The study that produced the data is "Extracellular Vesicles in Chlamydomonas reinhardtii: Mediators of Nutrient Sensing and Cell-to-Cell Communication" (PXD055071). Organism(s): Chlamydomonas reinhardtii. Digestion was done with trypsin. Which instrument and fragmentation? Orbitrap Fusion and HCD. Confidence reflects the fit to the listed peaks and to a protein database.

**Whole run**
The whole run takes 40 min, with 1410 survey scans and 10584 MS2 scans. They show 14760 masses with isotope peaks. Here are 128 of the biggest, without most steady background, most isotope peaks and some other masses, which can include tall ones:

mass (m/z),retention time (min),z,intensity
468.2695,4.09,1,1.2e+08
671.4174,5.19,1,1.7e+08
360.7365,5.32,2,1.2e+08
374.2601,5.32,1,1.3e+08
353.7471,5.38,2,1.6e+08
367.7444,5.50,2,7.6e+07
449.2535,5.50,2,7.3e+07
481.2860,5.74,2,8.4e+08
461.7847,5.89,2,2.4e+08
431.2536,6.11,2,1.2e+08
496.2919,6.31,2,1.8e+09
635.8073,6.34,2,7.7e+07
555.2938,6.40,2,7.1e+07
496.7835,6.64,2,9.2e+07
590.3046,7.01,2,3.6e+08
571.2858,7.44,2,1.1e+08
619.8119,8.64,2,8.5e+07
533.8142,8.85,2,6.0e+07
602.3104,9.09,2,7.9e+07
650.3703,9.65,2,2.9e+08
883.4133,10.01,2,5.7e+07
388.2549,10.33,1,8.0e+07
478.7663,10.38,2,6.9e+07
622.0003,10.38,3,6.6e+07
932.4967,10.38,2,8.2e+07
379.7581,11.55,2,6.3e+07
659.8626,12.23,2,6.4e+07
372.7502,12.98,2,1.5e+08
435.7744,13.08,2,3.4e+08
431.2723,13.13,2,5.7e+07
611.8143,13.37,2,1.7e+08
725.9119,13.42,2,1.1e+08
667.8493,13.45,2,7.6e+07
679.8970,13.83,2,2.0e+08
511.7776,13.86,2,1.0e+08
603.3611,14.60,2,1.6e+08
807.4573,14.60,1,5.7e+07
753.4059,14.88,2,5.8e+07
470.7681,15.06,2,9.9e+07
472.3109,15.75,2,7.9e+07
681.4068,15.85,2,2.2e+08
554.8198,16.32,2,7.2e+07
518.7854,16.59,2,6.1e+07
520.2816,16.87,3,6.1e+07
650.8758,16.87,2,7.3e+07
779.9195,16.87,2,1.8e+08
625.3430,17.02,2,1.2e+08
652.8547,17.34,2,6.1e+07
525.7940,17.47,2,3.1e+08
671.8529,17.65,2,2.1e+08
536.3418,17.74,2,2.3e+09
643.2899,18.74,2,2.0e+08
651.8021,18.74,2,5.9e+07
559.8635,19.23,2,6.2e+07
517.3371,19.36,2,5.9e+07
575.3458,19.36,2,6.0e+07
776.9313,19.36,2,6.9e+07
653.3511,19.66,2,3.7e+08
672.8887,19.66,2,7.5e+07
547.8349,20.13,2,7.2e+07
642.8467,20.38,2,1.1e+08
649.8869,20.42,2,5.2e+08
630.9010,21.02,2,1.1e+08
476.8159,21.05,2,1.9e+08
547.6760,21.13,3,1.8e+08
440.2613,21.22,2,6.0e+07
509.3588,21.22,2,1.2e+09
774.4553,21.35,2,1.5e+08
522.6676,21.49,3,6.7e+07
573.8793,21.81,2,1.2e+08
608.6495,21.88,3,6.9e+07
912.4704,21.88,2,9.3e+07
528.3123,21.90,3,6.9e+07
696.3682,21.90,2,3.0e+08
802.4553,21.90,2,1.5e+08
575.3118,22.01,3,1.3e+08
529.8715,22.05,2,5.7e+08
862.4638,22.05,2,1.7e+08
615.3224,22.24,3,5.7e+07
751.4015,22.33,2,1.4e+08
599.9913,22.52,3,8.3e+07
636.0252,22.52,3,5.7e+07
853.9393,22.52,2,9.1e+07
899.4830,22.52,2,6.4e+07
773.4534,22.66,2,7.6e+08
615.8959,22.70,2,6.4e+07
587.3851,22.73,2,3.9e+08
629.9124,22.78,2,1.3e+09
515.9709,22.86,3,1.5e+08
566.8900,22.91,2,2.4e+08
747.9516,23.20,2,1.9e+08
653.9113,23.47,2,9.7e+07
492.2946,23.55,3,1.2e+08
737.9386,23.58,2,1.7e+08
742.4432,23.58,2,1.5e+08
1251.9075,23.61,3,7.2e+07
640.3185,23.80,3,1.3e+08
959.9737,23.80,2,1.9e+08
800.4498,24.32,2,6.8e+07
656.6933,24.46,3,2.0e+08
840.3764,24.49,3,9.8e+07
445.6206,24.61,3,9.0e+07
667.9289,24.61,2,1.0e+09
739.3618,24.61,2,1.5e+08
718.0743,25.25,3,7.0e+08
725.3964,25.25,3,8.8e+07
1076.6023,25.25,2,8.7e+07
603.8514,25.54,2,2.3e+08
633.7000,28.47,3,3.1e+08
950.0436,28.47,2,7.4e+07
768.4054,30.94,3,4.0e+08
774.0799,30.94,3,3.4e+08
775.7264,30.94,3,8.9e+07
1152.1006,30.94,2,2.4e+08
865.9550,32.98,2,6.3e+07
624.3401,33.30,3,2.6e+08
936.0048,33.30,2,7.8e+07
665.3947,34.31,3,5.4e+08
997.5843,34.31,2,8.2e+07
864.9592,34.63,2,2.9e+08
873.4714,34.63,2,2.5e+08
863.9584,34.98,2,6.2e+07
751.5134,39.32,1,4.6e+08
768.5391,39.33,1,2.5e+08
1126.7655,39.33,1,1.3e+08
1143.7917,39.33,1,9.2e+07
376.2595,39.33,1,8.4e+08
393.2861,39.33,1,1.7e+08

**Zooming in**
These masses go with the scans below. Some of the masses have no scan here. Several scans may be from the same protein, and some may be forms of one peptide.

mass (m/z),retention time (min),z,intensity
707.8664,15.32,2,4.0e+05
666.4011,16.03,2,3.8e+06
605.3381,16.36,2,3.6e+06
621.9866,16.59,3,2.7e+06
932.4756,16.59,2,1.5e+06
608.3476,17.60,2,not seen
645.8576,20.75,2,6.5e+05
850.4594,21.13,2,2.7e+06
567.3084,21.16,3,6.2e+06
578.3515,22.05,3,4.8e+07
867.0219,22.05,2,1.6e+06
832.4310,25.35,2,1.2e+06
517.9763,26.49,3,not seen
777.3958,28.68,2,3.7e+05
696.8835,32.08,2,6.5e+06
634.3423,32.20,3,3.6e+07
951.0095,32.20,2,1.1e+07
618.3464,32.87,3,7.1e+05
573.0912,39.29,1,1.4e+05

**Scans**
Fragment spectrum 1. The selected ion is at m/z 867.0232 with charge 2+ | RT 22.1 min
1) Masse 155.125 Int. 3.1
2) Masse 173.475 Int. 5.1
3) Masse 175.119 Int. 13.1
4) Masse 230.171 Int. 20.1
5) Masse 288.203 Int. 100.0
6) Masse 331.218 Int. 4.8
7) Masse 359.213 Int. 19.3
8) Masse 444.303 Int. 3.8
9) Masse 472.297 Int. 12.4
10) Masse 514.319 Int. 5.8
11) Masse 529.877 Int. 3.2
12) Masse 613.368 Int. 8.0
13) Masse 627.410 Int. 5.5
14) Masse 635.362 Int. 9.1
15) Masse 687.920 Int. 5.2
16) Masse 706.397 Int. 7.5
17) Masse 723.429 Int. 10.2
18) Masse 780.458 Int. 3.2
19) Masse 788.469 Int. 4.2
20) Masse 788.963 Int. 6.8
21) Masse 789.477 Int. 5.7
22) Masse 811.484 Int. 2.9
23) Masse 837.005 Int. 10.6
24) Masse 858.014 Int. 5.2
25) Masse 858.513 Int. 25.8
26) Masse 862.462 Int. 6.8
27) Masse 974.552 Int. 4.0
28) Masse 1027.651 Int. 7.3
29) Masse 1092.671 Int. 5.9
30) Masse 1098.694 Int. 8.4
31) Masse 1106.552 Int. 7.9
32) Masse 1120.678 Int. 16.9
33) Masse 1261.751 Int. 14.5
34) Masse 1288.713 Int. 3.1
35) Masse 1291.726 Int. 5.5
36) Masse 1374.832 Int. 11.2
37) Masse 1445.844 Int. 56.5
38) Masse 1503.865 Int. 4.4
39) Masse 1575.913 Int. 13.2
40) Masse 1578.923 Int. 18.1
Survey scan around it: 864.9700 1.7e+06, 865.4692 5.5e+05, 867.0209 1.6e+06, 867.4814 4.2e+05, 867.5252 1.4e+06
Assigned peaks:
175.119 y1
288.203 y2
613.368 y5
1027.651 y7
1098.694 y8
1261.751 y9
1374.832 y10
687.920 y10++
359.213 b1
472.297 b2
635.362 b3
706.397 b4
1120.678 b6
1445.844 b9
723.429 b9++
331.218 a1
444.303 a2
858.014 precursor-H2O++
858.513 precursor-NH3++
230.171 cleaved tag
Leading candidate: [+229.1629]-EIYAGK[+229.1629]PIDLR (confidence 0.99)
Protein: Autolysin (P31178)

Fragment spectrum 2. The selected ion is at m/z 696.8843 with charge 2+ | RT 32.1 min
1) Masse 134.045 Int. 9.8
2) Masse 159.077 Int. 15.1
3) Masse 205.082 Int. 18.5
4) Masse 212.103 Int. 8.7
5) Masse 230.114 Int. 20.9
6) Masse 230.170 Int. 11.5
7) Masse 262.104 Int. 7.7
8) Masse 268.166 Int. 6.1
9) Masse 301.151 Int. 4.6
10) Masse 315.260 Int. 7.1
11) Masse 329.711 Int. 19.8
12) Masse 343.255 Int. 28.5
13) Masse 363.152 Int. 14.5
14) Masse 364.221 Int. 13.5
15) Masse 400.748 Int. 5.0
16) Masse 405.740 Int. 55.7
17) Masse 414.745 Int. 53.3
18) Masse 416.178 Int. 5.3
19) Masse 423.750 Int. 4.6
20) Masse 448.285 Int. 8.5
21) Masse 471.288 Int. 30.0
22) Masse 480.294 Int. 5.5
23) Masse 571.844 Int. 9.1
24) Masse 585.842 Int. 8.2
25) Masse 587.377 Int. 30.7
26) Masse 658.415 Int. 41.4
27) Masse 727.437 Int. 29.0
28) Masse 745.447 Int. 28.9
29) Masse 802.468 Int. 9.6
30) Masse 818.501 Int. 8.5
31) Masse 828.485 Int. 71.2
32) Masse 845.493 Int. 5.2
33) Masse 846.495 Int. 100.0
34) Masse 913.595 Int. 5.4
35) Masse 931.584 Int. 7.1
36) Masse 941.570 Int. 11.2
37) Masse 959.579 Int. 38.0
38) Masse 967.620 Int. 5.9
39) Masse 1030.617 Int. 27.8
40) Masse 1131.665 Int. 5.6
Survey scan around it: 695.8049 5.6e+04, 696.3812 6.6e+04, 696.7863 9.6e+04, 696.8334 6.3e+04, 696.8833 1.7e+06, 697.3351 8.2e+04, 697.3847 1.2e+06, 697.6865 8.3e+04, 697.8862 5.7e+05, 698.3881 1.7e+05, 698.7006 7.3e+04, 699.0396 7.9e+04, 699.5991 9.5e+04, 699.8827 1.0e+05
Assigned peaks:
134.045 y1
205.082 y2
262.104 y3
363.152 y4
343.255 b1
587.377 b3
658.415 b4
745.447 b5
846.495 b6
959.579 b7
1030.617 b8
1131.665 b9
416.178 y5-H2O
727.437 b5-H2O
828.485 b6-H2O
941.570 b7-H2O
315.260 a1
818.501 a6
931.584 a7
159.077 int(AS)
212.103 int(ATG-H2O)
230.114 int(ATG)
301.151 int(ATGA)
230.170 cleaved tag
Leading candidate: [+229.1629]-LPFASTLATGAD (confidence 0.99)
Protein: Uncharacterized protein (CHLRE_18g750047v5, A0A2K3CNK7)

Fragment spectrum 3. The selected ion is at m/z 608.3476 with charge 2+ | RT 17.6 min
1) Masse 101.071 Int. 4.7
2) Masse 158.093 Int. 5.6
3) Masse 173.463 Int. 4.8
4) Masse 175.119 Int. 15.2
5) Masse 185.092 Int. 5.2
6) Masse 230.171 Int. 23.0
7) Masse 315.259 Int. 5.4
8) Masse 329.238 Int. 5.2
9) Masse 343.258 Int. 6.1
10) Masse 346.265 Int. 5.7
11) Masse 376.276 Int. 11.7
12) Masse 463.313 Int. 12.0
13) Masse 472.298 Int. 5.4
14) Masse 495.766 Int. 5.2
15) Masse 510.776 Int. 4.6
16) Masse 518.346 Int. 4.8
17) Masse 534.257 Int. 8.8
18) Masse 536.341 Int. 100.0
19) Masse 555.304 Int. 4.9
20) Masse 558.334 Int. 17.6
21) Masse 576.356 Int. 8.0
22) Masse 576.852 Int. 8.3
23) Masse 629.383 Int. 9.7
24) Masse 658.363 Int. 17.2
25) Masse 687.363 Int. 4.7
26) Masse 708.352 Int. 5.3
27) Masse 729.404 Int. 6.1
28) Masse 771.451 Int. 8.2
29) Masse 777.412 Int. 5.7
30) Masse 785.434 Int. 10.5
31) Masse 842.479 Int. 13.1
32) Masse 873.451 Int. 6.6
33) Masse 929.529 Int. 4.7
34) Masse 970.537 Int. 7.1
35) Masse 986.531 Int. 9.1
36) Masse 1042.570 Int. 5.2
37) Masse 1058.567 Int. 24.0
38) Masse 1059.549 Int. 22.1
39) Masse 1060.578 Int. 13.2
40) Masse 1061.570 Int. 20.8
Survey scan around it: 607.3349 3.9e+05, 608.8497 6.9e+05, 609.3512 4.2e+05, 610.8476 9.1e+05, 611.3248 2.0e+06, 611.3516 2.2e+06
Assigned peaks: nothing assigned
Leading candidate: none found

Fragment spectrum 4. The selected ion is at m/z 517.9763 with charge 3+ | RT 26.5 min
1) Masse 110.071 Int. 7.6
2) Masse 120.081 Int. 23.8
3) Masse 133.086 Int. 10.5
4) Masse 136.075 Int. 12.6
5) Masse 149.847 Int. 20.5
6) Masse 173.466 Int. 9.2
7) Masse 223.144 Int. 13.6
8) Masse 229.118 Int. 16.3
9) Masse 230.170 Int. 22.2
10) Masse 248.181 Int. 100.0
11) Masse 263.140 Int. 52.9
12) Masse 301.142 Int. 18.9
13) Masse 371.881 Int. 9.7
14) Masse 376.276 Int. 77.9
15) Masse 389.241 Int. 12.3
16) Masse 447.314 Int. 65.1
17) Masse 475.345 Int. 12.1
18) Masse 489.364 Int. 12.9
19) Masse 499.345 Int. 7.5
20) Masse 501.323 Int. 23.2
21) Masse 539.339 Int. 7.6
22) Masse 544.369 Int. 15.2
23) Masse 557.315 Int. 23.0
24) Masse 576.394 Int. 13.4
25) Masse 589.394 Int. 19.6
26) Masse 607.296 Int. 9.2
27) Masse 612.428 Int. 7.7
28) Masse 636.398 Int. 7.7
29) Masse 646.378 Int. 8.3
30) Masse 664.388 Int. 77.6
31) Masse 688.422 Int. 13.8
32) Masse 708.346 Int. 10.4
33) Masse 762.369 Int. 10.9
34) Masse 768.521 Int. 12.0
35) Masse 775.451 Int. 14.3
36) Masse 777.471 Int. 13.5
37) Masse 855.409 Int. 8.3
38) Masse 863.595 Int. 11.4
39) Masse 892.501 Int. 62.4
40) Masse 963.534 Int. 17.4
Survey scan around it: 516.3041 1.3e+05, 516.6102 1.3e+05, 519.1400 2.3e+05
Assigned peaks:
376.276 y1
447.314 y2
775.451 y6
501.323 b3
664.388 b4
777.471 b5
892.501 b6
963.534 b7
646.378 b4-H2O
229.118 int(ID)
136.075 immonium Y
230.170 cleaved tag
Leading candidate: [+229.1629]-ALSYIDAAAAK[+229.1629] (confidence 0.99)
Protein: Sulfatase N-terminal domain-containing protein (CHLRE_02g085850v5, A0A2K3E0V8)

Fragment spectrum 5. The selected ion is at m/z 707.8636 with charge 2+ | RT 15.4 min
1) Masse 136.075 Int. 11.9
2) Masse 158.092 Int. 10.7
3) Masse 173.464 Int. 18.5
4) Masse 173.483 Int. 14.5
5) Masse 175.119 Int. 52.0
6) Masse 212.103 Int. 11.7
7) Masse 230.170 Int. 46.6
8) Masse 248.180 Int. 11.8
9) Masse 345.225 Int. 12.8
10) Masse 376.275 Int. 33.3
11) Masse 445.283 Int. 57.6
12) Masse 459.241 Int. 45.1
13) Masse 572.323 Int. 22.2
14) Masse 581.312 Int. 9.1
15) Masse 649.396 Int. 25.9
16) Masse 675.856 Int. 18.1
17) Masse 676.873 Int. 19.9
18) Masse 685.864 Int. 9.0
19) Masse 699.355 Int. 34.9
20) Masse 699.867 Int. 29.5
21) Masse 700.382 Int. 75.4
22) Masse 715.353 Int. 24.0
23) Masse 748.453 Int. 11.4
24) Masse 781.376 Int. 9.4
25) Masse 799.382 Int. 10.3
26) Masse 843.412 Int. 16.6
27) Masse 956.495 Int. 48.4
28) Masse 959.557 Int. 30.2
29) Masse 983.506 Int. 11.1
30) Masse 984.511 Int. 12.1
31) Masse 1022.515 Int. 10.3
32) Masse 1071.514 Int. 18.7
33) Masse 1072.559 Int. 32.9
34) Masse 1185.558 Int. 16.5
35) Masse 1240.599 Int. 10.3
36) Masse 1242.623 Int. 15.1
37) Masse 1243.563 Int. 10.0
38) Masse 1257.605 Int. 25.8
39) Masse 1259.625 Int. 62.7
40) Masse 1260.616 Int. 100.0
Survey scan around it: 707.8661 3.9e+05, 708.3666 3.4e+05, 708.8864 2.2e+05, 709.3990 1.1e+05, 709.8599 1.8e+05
Assigned peaks:
175.119 y1
715.353 y5
843.412 y6
956.495 y7
1071.514 y8
459.241 b2
572.323 b3
700.382 b4
983.506 b6
158.092 y1-NH3
699.355 precursor-NH3++
230.170 cleaved tag
984.511 b6 13C
Leading candidate: [+229.1629]-NDIQPWQER (confidence 0.90)
Protein: Photosystem II CP43 reaction center protein (psbC, P10898)

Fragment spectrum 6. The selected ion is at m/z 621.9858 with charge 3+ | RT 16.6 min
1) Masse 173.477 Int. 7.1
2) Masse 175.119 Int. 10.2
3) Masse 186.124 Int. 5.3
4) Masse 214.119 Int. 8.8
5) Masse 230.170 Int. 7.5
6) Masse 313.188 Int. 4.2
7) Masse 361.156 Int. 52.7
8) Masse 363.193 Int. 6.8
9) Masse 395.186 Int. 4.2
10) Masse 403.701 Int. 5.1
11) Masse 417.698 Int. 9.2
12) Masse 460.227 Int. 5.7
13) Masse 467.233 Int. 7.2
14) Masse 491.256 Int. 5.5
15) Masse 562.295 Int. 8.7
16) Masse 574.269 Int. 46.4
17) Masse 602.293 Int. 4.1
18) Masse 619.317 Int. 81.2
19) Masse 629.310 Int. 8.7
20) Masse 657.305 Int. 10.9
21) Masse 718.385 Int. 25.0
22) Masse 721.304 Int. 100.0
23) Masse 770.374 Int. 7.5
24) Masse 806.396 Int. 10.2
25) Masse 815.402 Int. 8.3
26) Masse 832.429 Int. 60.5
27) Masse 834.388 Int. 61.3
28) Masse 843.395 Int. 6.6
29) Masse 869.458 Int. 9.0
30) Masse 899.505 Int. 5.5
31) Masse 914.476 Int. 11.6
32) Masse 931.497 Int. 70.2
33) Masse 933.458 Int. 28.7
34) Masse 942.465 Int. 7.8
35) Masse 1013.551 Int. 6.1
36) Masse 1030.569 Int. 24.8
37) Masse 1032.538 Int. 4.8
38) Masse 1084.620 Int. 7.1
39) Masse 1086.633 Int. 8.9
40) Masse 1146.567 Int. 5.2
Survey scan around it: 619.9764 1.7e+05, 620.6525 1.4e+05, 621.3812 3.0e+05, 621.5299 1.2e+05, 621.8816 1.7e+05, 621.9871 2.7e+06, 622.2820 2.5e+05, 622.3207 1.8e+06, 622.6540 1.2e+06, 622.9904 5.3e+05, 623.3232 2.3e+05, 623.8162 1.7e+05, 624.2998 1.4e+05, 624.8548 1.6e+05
Assigned peaks:
175.119 y1
491.256 y4
562.295 y5
619.317 y6
718.385 y7
832.429 y8
931.497 y9
1030.569 y10
460.227 b2
574.269 b3
721.304 b4
834.388 b5
933.458 b6
1146.567 b8
602.293 y6-NH3
815.402 y8-NH3
914.476 y9-NH3
657.305 b4-CH4SO
869.458 b6-CH4SO
806.396 a5
186.124 int(VN-CO)
214.119 int(VN)
313.188 int(VVN)
230.170 cleaved tag
Leading candidate: [+229.1629]-DDNM[+15.9949]IVVNVGAQSTR (confidence 0.99)
Protein: Autolysin (P31178)

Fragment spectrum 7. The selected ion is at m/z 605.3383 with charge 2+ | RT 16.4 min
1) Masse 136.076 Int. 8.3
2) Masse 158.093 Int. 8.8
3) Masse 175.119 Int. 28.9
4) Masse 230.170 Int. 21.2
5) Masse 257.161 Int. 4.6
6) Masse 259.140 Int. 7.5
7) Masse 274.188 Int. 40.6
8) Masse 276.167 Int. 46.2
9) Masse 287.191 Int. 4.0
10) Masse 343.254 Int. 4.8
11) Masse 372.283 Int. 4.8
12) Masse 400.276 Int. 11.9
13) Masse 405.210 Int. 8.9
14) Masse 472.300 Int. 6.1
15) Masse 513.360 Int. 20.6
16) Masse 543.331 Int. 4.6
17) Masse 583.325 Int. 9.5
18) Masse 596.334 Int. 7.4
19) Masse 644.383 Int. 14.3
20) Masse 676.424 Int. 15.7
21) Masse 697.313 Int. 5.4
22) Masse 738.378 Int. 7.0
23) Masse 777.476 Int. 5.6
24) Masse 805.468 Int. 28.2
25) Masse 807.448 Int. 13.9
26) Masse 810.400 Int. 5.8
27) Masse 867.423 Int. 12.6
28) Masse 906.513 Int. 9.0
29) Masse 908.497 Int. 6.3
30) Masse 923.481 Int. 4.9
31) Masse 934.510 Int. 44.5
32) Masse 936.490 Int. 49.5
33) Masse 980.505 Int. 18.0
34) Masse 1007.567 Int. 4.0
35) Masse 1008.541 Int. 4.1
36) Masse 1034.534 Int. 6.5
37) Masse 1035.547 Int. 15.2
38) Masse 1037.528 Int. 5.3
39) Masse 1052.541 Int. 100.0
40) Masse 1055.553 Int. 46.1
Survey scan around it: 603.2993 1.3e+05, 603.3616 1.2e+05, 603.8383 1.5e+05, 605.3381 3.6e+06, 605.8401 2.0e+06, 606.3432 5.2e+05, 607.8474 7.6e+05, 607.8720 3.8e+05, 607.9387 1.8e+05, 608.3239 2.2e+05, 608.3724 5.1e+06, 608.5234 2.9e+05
Assigned peaks:
175.119 y1
274.188 y2
738.378 y6
867.423 y7
343.254 b1
472.300 b2
543.331 b3
644.383 b4
807.448 b5
936.490 b6
1035.547 b7
158.093 y1-NH3
257.161 y2-NH3
908.497 a6
1007.567 a7
596.334 precursor-H2O++
136.076 immonium Y
230.170 cleaved tag
Leading candidate: [+229.1629]-LEATYEVR (confidence 0.99)
Protein: Intron-binding protein aquarius (CHLRE_06g300750v5, A0A2K3DR41)

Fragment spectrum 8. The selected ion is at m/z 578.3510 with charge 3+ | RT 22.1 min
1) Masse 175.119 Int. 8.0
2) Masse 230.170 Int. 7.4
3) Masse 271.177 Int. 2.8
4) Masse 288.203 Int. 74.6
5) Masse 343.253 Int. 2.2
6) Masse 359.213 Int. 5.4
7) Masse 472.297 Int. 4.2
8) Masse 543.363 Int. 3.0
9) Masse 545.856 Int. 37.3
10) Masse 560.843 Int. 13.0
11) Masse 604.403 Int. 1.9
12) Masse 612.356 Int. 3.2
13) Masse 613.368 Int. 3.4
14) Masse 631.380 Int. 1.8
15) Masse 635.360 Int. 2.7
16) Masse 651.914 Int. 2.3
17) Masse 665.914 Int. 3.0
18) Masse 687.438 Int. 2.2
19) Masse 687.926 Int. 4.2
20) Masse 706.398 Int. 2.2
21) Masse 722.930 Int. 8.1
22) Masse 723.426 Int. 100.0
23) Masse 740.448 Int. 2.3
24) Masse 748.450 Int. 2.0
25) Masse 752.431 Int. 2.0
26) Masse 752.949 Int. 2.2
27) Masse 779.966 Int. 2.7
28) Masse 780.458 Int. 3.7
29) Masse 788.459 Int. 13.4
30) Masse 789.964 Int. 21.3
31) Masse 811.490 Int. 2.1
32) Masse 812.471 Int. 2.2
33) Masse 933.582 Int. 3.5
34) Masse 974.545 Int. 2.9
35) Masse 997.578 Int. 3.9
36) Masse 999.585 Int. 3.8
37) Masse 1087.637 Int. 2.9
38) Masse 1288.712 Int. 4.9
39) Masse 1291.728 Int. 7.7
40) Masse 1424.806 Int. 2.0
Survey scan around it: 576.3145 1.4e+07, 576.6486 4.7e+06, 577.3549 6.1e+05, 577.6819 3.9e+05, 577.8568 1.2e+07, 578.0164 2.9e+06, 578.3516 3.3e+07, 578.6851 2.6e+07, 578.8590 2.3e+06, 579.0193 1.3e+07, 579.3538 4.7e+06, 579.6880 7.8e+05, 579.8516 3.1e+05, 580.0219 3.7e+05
Same neutral mass as scan 1, at another charge and at about the same time. The peaks in common include that scan's b2, b3, b4, b9++, y1, y2, y5 and y10++.
Assigned peaks:
175.119 y1
288.203 y2
613.368 y5
631.380 y9++
687.926 y10++
359.213 b1
472.297 b2
635.360 b3
706.398 b4
560.843 b6++
665.914 b8++
723.426 b9++
779.966 b10++
271.177 y2-NH3
230.170 cleaved tag
Leading candidate: [+229.1629]-EIYAGK[+229.1629]PIDLR (confidence 0.99)
Protein: Autolysin (P31178)

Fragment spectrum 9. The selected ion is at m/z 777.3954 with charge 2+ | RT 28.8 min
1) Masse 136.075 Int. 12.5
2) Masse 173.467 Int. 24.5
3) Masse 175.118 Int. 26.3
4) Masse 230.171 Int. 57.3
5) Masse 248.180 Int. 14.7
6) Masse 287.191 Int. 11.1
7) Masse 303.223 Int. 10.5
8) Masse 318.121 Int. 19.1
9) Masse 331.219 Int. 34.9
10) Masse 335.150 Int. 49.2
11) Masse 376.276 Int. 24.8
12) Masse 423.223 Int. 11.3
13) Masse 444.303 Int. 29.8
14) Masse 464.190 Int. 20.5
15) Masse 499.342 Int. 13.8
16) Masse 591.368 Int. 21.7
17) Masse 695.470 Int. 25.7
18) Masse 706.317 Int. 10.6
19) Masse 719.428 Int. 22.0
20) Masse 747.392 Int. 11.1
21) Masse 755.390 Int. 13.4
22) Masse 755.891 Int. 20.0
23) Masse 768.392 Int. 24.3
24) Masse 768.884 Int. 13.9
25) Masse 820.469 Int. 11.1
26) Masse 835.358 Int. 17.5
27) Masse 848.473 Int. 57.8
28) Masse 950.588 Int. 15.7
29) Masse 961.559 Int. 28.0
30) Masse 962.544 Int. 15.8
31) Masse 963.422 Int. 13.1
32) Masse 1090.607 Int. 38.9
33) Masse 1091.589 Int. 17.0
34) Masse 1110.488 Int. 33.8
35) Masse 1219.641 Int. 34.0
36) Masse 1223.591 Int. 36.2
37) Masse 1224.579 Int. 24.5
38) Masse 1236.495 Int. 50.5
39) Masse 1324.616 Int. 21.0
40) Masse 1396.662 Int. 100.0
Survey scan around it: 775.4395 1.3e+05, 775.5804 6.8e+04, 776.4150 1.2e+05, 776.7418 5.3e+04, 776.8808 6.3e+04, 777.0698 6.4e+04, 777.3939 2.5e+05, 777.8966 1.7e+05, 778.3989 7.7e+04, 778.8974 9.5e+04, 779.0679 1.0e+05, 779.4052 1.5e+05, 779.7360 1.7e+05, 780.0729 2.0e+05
Assigned peaks:
175.118 y1
335.150 y2
464.190 y3
706.317 y5
835.358 y6
963.422 y7
1110.488 y8
1223.591 y9
331.219 b1
444.303 b2
591.368 b3
719.428 b4
848.473 b5
961.559 b6
1090.607 b7
1219.641 b8
318.121 y2-NH3
303.223 a1
768.392 precursor-H2O++
768.884 precursor-NH3++
230.171 cleaved tag
Leading candidate: [+229.1629]-TLFQELEEC[+57.0215]R (confidence 0.99)
Protein: Intron-binding protein aquarius (CHLRE_06g300750v5, A0A2K3DR41)

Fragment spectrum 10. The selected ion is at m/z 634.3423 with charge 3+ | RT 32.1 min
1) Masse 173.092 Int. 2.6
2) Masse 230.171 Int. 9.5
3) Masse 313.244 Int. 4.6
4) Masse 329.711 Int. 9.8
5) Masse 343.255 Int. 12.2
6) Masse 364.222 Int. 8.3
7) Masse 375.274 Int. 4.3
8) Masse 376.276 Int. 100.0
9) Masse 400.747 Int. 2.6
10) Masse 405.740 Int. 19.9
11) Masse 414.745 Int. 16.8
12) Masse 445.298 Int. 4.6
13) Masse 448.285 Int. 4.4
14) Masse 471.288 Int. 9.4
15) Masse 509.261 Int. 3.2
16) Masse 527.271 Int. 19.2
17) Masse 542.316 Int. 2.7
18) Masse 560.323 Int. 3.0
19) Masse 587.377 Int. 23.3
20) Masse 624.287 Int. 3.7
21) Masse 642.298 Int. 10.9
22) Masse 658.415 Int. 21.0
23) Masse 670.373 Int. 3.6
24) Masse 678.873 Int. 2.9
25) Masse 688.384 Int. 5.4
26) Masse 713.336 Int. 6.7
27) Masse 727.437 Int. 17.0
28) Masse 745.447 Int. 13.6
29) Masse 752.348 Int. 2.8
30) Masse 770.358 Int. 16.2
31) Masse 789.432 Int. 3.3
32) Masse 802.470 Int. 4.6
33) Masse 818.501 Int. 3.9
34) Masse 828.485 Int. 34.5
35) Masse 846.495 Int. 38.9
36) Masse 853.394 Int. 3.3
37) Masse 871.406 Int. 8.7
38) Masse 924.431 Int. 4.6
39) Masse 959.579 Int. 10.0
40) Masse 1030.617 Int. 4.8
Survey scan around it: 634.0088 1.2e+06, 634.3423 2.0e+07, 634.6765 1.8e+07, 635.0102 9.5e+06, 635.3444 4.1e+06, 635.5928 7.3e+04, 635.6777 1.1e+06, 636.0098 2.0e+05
Relative to scan 2, this peptide measures about 508.25 Da heavier. Shared peaks include that scan's b1, b3, b4, b5, b6, b7 and b8. Moved by the same mass: scan 2's y1 to 642.298 (y3 here), y2 to 713.336 (y4 here), y3 to 770.358 (y5 here), y4 to 871.406 (y6 here).
Assigned peaks:
376.276 y1
527.271 y2
642.298 y3
713.336 y4
770.358 y5
871.406 y6
343.255 b1
587.377 b3
658.415 b4
745.447 b5
846.495 b6
959.579 b7
1030.617 b8
509.261 y2-H2O
624.287 y3-H2O
752.348 y5-H2O
853.394 y6-H2O
924.431 y7-H2O
727.437 b5-H2O
828.485 b6-H2O
818.501 a6
173.092 int(AT)
230.171 cleaved tag
Leading candidate: [+229.1629]-LPFASTLATGADC[+47.9847]K[+229.1629] (confidence 0.90)
Protein: Uncharacterized protein (CHLRE_18g750047v5, A0A2K3CNK7)

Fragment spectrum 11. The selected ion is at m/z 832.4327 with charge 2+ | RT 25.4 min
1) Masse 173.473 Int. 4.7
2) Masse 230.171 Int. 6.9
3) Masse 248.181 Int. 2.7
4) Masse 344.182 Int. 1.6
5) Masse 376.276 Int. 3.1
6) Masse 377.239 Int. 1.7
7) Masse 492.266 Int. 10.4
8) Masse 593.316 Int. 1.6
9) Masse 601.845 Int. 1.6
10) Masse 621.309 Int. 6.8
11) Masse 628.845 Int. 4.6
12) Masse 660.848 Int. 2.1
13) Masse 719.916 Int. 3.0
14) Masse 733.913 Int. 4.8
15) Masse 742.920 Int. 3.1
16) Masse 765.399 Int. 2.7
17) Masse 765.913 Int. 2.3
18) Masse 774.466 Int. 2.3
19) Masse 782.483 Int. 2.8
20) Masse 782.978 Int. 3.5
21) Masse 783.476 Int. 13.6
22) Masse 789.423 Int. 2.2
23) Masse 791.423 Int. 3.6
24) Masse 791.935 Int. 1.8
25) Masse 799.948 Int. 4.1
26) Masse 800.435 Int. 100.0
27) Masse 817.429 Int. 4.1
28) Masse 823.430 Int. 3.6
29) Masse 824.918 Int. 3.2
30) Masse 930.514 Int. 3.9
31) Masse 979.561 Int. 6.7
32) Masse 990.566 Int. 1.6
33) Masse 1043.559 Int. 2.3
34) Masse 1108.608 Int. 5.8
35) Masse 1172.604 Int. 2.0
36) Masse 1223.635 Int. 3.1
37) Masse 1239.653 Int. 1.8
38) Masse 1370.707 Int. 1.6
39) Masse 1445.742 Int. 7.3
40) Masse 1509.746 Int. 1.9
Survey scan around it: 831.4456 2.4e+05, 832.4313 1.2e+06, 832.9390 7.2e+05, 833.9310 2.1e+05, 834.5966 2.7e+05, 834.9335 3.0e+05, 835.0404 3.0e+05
Assigned peaks:
344.182 y3
1043.559 y9
1172.604 y10
377.239 b1
492.266 b2
621.309 b3
817.429 b5
930.514 b6
660.848 b9++
765.913 b11++
979.561 y9-CH4SO
1108.608 y10-CH4SO
1223.635 y11-CH4SO
593.316 a3
800.435 precursor-CH4SO++
823.430 precursor-H2O++
230.171 cleaved tag
Leading candidate: [+229.1629]-FDEPVLSM[+15.9949]RPLD (confidence 0.99)
Protein: Photosystem II CP43 reaction center protein (psbC, P10898)

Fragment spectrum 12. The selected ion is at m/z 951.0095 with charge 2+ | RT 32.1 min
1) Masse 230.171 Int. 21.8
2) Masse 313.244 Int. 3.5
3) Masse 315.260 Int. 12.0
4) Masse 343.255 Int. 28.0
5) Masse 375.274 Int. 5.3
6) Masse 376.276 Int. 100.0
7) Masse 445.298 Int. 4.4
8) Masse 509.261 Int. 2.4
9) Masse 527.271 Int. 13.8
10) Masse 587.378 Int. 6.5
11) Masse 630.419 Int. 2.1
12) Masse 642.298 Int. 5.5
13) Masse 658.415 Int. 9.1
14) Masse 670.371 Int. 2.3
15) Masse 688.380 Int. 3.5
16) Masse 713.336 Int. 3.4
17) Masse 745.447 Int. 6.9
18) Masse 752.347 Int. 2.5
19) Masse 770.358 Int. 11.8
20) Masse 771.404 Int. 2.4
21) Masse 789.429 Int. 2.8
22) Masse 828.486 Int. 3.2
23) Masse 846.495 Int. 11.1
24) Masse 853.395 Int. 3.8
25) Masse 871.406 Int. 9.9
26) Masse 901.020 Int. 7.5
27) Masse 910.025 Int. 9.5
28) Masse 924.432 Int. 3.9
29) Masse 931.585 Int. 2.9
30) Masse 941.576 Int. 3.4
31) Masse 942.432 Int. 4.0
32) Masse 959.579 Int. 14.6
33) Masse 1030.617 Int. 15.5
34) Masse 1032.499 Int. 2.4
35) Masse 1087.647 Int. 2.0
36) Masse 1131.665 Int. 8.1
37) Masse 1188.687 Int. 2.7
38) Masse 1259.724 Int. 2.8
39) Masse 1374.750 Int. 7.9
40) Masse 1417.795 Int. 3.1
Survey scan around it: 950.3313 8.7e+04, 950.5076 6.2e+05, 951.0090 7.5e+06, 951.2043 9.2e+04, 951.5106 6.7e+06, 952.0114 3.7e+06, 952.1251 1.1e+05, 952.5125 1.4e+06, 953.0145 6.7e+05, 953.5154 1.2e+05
Same neutral mass as scan 10, in a different charge state and at about the same time. The peaks in common include scan 10's b7, b8, y1, y2, y3, y4, y5 and y6.
Assigned peaks:
376.276 y1
527.271 y2
642.298 y3
713.336 y4
770.358 y5
871.406 y6
343.255 b1
587.378 b3
658.415 b4
745.447 b5
846.495 b6
959.579 b7
1030.617 b8
1131.665 b9
1188.687 b10
1259.724 b11
1374.750 b12
509.261 y2-H2O
752.347 y5-H2O
853.395 y6-H2O
924.432 y7-H2O
828.486 b6-H2O
941.576 b7-H2O
315.260 a1
630.419 a4
931.585 a7
230.171 cleaved tag
Leading candidate: [+229.1629]-LPFASTLATGADC[+47.9847]K[+229.1629] (confidence 0.90)
Protein: Uncharacterized protein (CHLRE_18g750047v5, A0A2K3CNK7)

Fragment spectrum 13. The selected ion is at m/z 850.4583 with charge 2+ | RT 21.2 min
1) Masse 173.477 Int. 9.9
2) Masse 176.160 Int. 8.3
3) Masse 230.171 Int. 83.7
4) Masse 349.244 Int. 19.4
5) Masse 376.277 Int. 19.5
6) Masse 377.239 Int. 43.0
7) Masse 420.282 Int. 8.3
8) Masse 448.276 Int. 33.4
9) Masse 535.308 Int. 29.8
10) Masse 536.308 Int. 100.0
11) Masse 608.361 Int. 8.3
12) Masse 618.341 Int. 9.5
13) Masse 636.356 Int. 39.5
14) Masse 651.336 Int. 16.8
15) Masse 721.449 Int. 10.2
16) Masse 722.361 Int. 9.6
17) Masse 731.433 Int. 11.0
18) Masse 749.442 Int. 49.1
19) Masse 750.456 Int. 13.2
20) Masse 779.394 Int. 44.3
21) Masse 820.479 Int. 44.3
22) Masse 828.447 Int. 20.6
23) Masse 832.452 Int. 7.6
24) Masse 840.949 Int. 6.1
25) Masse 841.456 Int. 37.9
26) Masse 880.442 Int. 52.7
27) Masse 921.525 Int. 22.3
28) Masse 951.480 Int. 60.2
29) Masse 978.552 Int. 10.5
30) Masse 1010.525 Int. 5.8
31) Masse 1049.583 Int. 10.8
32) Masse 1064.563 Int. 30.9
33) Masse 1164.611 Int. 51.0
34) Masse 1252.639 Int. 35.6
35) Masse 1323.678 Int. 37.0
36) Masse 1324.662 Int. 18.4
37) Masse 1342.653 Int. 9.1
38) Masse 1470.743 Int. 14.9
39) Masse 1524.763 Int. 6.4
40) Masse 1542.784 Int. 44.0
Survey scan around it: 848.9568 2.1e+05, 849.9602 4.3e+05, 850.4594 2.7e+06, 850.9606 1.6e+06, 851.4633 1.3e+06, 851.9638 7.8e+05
Assigned peaks:
376.277 y1
536.308 y2
651.336 y3
779.394 y5
880.442 y6
951.480 y7
1064.563 y8
1252.639 y10
1323.678 y11
377.239 b1
448.276 b2
535.308 b3
636.356 b4
749.442 b5
820.479 b6
921.525 b7
978.552 b8
1049.583 b9
1164.611 b10
618.341 b4-H2O
731.433 b5-H2O
349.244 a1
420.282 a2
608.361 a4
721.449 a5
841.456 precursor-H2O++
230.171 cleaved tag
Leading candidate: [+229.1629]-FASTLATGADC[+57.0215]K[+229.1629] (confidence 0.99)
Protein: Uncharacterized protein (CHLRE_18g750047v5, A0A2K3CNK7)

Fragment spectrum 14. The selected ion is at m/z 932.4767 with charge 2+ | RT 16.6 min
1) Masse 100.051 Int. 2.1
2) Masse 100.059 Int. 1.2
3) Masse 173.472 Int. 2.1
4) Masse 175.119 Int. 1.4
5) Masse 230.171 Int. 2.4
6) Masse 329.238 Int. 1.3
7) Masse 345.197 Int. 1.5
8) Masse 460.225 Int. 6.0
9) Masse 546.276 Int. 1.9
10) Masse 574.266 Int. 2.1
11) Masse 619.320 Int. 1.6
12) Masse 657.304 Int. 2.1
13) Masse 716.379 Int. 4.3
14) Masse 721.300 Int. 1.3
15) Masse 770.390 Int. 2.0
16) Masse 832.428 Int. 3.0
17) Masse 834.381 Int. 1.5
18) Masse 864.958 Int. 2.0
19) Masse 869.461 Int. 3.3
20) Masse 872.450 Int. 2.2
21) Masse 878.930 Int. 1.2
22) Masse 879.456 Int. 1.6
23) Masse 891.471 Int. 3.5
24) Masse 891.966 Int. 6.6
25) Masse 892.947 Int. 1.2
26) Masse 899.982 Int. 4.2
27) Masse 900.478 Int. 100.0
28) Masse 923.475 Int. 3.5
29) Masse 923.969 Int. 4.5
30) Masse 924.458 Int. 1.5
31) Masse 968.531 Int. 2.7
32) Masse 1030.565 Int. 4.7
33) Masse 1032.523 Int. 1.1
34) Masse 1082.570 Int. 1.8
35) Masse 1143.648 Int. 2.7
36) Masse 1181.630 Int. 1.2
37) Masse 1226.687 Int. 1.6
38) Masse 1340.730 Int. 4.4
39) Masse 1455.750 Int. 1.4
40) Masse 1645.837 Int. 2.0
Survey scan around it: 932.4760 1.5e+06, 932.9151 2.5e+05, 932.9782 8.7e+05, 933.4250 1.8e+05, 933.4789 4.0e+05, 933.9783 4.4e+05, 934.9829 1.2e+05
Same neutral mass as scan 6, at another charge and at about the same time. Shared peaks include scan 6's b2, b3, b4, b5, y1, y6, y8 and y10.
Assigned peaks:
175.119 y1
619.320 y6
832.428 y8
1030.565 y10
1143.648 y11
345.197 b1
460.225 b2
574.266 b3
721.300 b4
834.381 b5
1032.523 b7
1226.687 y12-CH4SO
1340.730 y13-CH4SO
1455.750 y14-CH4SO
657.304 b4-CH4SO
770.390 b5-CH4SO
869.461 b6-CH4SO
968.531 b7-CH4SO
1082.570 b8-CH4SO
1181.630 b9-CH4SO
546.276 a3
900.478 precursor-CH4SO++
923.475 precursor-H2O++
923.969 precursor-NH3++
230.171 cleaved tag
Leading candidate: [+229.1629]-DDNM[+15.9949]IVVNVGAQSTR (confidence 0.99)
Protein: Autolysin (P31178)

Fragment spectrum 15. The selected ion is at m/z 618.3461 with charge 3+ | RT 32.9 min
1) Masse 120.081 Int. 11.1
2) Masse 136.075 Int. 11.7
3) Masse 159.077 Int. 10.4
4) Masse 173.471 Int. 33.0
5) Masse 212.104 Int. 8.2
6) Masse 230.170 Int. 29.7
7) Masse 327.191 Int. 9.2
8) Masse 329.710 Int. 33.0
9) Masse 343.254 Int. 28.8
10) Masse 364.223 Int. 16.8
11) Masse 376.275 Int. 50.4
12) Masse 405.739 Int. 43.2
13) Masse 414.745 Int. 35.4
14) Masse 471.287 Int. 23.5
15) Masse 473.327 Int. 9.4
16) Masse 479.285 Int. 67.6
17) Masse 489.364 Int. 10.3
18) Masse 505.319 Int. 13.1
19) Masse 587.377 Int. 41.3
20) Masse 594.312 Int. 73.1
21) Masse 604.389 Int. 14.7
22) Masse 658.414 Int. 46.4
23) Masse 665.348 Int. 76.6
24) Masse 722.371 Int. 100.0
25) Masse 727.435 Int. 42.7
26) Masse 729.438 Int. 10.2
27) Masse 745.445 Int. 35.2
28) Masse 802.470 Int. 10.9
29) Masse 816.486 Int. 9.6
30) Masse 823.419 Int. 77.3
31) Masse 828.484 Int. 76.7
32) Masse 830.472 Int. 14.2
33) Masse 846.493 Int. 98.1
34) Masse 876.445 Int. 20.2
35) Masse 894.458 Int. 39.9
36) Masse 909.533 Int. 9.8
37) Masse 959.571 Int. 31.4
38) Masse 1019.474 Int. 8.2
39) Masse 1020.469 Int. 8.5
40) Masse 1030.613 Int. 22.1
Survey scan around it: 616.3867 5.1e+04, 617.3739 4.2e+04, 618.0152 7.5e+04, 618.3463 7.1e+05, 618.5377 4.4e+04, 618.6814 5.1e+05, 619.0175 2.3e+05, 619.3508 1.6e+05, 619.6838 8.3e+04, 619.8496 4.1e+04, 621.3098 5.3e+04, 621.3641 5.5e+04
Compared with scan 12, this peptide measures about 47.99 Da lighter. Recurring here: scan 12's b1, b3, b4, b5, b6, b7, b8 and y1. Shifted by that mass: scan 12's y2 to 479.285, y3 to 594.312, y4 to 665.348, y5 to 722.371, y6 to 823.419.
Assigned peaks:
376.275 y1
479.285 y2
594.312 y3
665.348 y4
722.371 y5
823.419 y6
894.458 y7
343.254 b1
587.377 b3
658.414 b4
745.445 b5
846.493 b6
959.571 b7
1030.613 b8
876.445 y7-H2O
727.435 b5-H2O
828.484 b6-H2O
159.077 int(AS)
120.081 immonium F
230.170 cleaved tag
Leading candidate: [+229.1629]-LPFASTLATGADCK[+229.1629] (confidence 0.99)
Protein: Uncharacterized protein (CHLRE_18g750047v5, A0A2K3CNK7)

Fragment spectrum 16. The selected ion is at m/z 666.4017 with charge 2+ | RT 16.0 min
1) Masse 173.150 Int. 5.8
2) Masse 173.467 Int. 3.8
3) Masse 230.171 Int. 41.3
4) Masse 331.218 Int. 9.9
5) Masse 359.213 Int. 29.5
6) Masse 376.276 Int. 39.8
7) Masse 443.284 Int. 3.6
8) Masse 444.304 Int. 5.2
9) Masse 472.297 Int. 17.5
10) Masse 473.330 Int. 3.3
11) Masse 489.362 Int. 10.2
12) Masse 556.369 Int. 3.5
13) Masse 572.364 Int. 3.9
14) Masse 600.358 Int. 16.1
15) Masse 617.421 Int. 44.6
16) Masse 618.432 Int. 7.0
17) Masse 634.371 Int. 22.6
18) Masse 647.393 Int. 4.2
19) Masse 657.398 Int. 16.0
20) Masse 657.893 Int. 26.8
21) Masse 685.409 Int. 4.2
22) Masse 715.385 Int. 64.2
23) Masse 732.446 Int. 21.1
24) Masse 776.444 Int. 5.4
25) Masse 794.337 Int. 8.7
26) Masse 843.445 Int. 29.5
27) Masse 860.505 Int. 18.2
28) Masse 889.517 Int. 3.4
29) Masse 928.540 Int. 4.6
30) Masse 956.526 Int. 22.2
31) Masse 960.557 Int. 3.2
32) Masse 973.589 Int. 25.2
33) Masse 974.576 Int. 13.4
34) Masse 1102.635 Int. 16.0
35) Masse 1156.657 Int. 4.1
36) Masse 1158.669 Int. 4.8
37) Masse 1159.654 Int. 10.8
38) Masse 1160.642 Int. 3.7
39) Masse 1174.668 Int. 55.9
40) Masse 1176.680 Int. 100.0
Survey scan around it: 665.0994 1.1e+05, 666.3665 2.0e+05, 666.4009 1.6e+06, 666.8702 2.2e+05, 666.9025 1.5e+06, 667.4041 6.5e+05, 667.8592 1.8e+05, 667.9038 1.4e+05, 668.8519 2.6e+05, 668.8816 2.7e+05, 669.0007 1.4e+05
Assigned peaks:
376.276 y1
647.393 y4
776.444 y5
889.517 y6
960.557 y7
443.284 b3
556.369 b4
685.409 b5
956.526 b8
657.398 precursor-H2O++
657.893 precursor-NH3++
230.171 cleaved tag
Leading candidate: [+229.1629]-AAAIEAAEK[+229.1629] (confidence 0.85) / something unlisted (confidence 0.15)
Protein: Peptidase M16C associated domain-containing protein (CHLRE_01g020918v5, A0A2K3E651)
Probably co-isolated: [+229.1629]-ELQDQIK[+229.1629]/2 at m/z 666.40, with b2 472.297, y2 489.362, b3 600.358, y3 617.421, b4 715.385, y4 732.446, b5 843.445, y5 860.505, y6 973.589

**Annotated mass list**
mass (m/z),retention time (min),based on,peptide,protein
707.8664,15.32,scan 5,[+229.1629]-NDIQPWQER,psbC
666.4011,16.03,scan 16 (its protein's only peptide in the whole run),[+229.1629]-AAAIEAAEK[+229.1629],Peptidase M16C associated domain-containing protein (A0A2K3E651) (rests on one peptide)
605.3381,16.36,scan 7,[+229.1629]-LEATYEVR,Intron-binding protein aquarius (A0A2K3DR41)
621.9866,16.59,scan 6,[+229.1629]-DDNM[+15.9949]IVVNVGAQSTR,Autolysin (P31178)
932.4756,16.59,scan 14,[+229.1629]-DDNM[+15.9949]IVVNVGAQSTR,Autolysin (P31178)
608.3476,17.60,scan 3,unknown,-
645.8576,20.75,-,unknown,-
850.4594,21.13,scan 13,[+229.1629]-FASTLATGADC[+57.0215]K[+229.1629],Uncharacterized protein (A0A2K3CNK7)
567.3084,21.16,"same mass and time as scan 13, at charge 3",[+229.1629]-FASTLATGADC[+57.0215]K[+229.1629],Uncharacterized protein (A0A2K3CNK7)
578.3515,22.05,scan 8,[+229.1629]-EIYAGK[+229.1629]PIDLR,Autolysin (P31178)
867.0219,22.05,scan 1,[+229.1629]-EIYAGK[+229.1629]PIDLR,Autolysin (P31178)
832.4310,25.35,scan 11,[+229.1629]-FDEPVLSM[+15.9949]RPLD,psbC
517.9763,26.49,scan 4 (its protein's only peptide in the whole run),[+229.1629]-ALSYIDAAAAK[+229.1629],Sulfatase N-terminal domain-containing protein (A0A2K3E0V8) (rests on one peptide)
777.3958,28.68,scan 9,[+229.1629]-TLFQELEEC[+57.0215]R,Intron-binding protein aquarius (A0A2K3DR41)
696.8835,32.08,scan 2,[+229.1629]-LPFASTLATGAD,Uncharacterized protein (A0A2K3CNK7)
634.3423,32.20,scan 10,[+229.1629]-LPFASTLATGADC[+47.9847]K[+229.1629],Uncharacterized protein (A0A2K3CNK7)
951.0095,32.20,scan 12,[+229.1629]-LPFASTLATGADC[+47.9847]K[+229.1629],Uncharacterized protein (A0A2K3CNK7)
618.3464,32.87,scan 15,[+229.1629]-LPFASTLATGADCK[+229.1629],Uncharacterized protein (A0A2K3CNK7)
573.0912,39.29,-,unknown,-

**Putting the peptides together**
- Scans 1, 6, 8 and 14: 2 peptides of Autolysin (P31178). These scans cover residues 184-194 and 489-503 of its 638 residues.
- Scans 2, 10, 12, 13 and 15: 3 peptides of Uncharacterized protein (CHLRE_18g750047v5, A0A2K3CNK7). These scans cover residues 3928-3941 of its 4534 residues.
- Scans 5 and 11: 2 peptides of Photosystem II CP43 reaction center protein (psbC, P10898). These scans cover residues 370-378 and 450-461 of its 461 residues.
- Scans 7 and 9: 2 peptides of Intron-binding protein aquarius (CHLRE_06g300750v5, A0A2K3DR41). These scans cover residues 824-831 and 1405-1414 of its 1844 residues.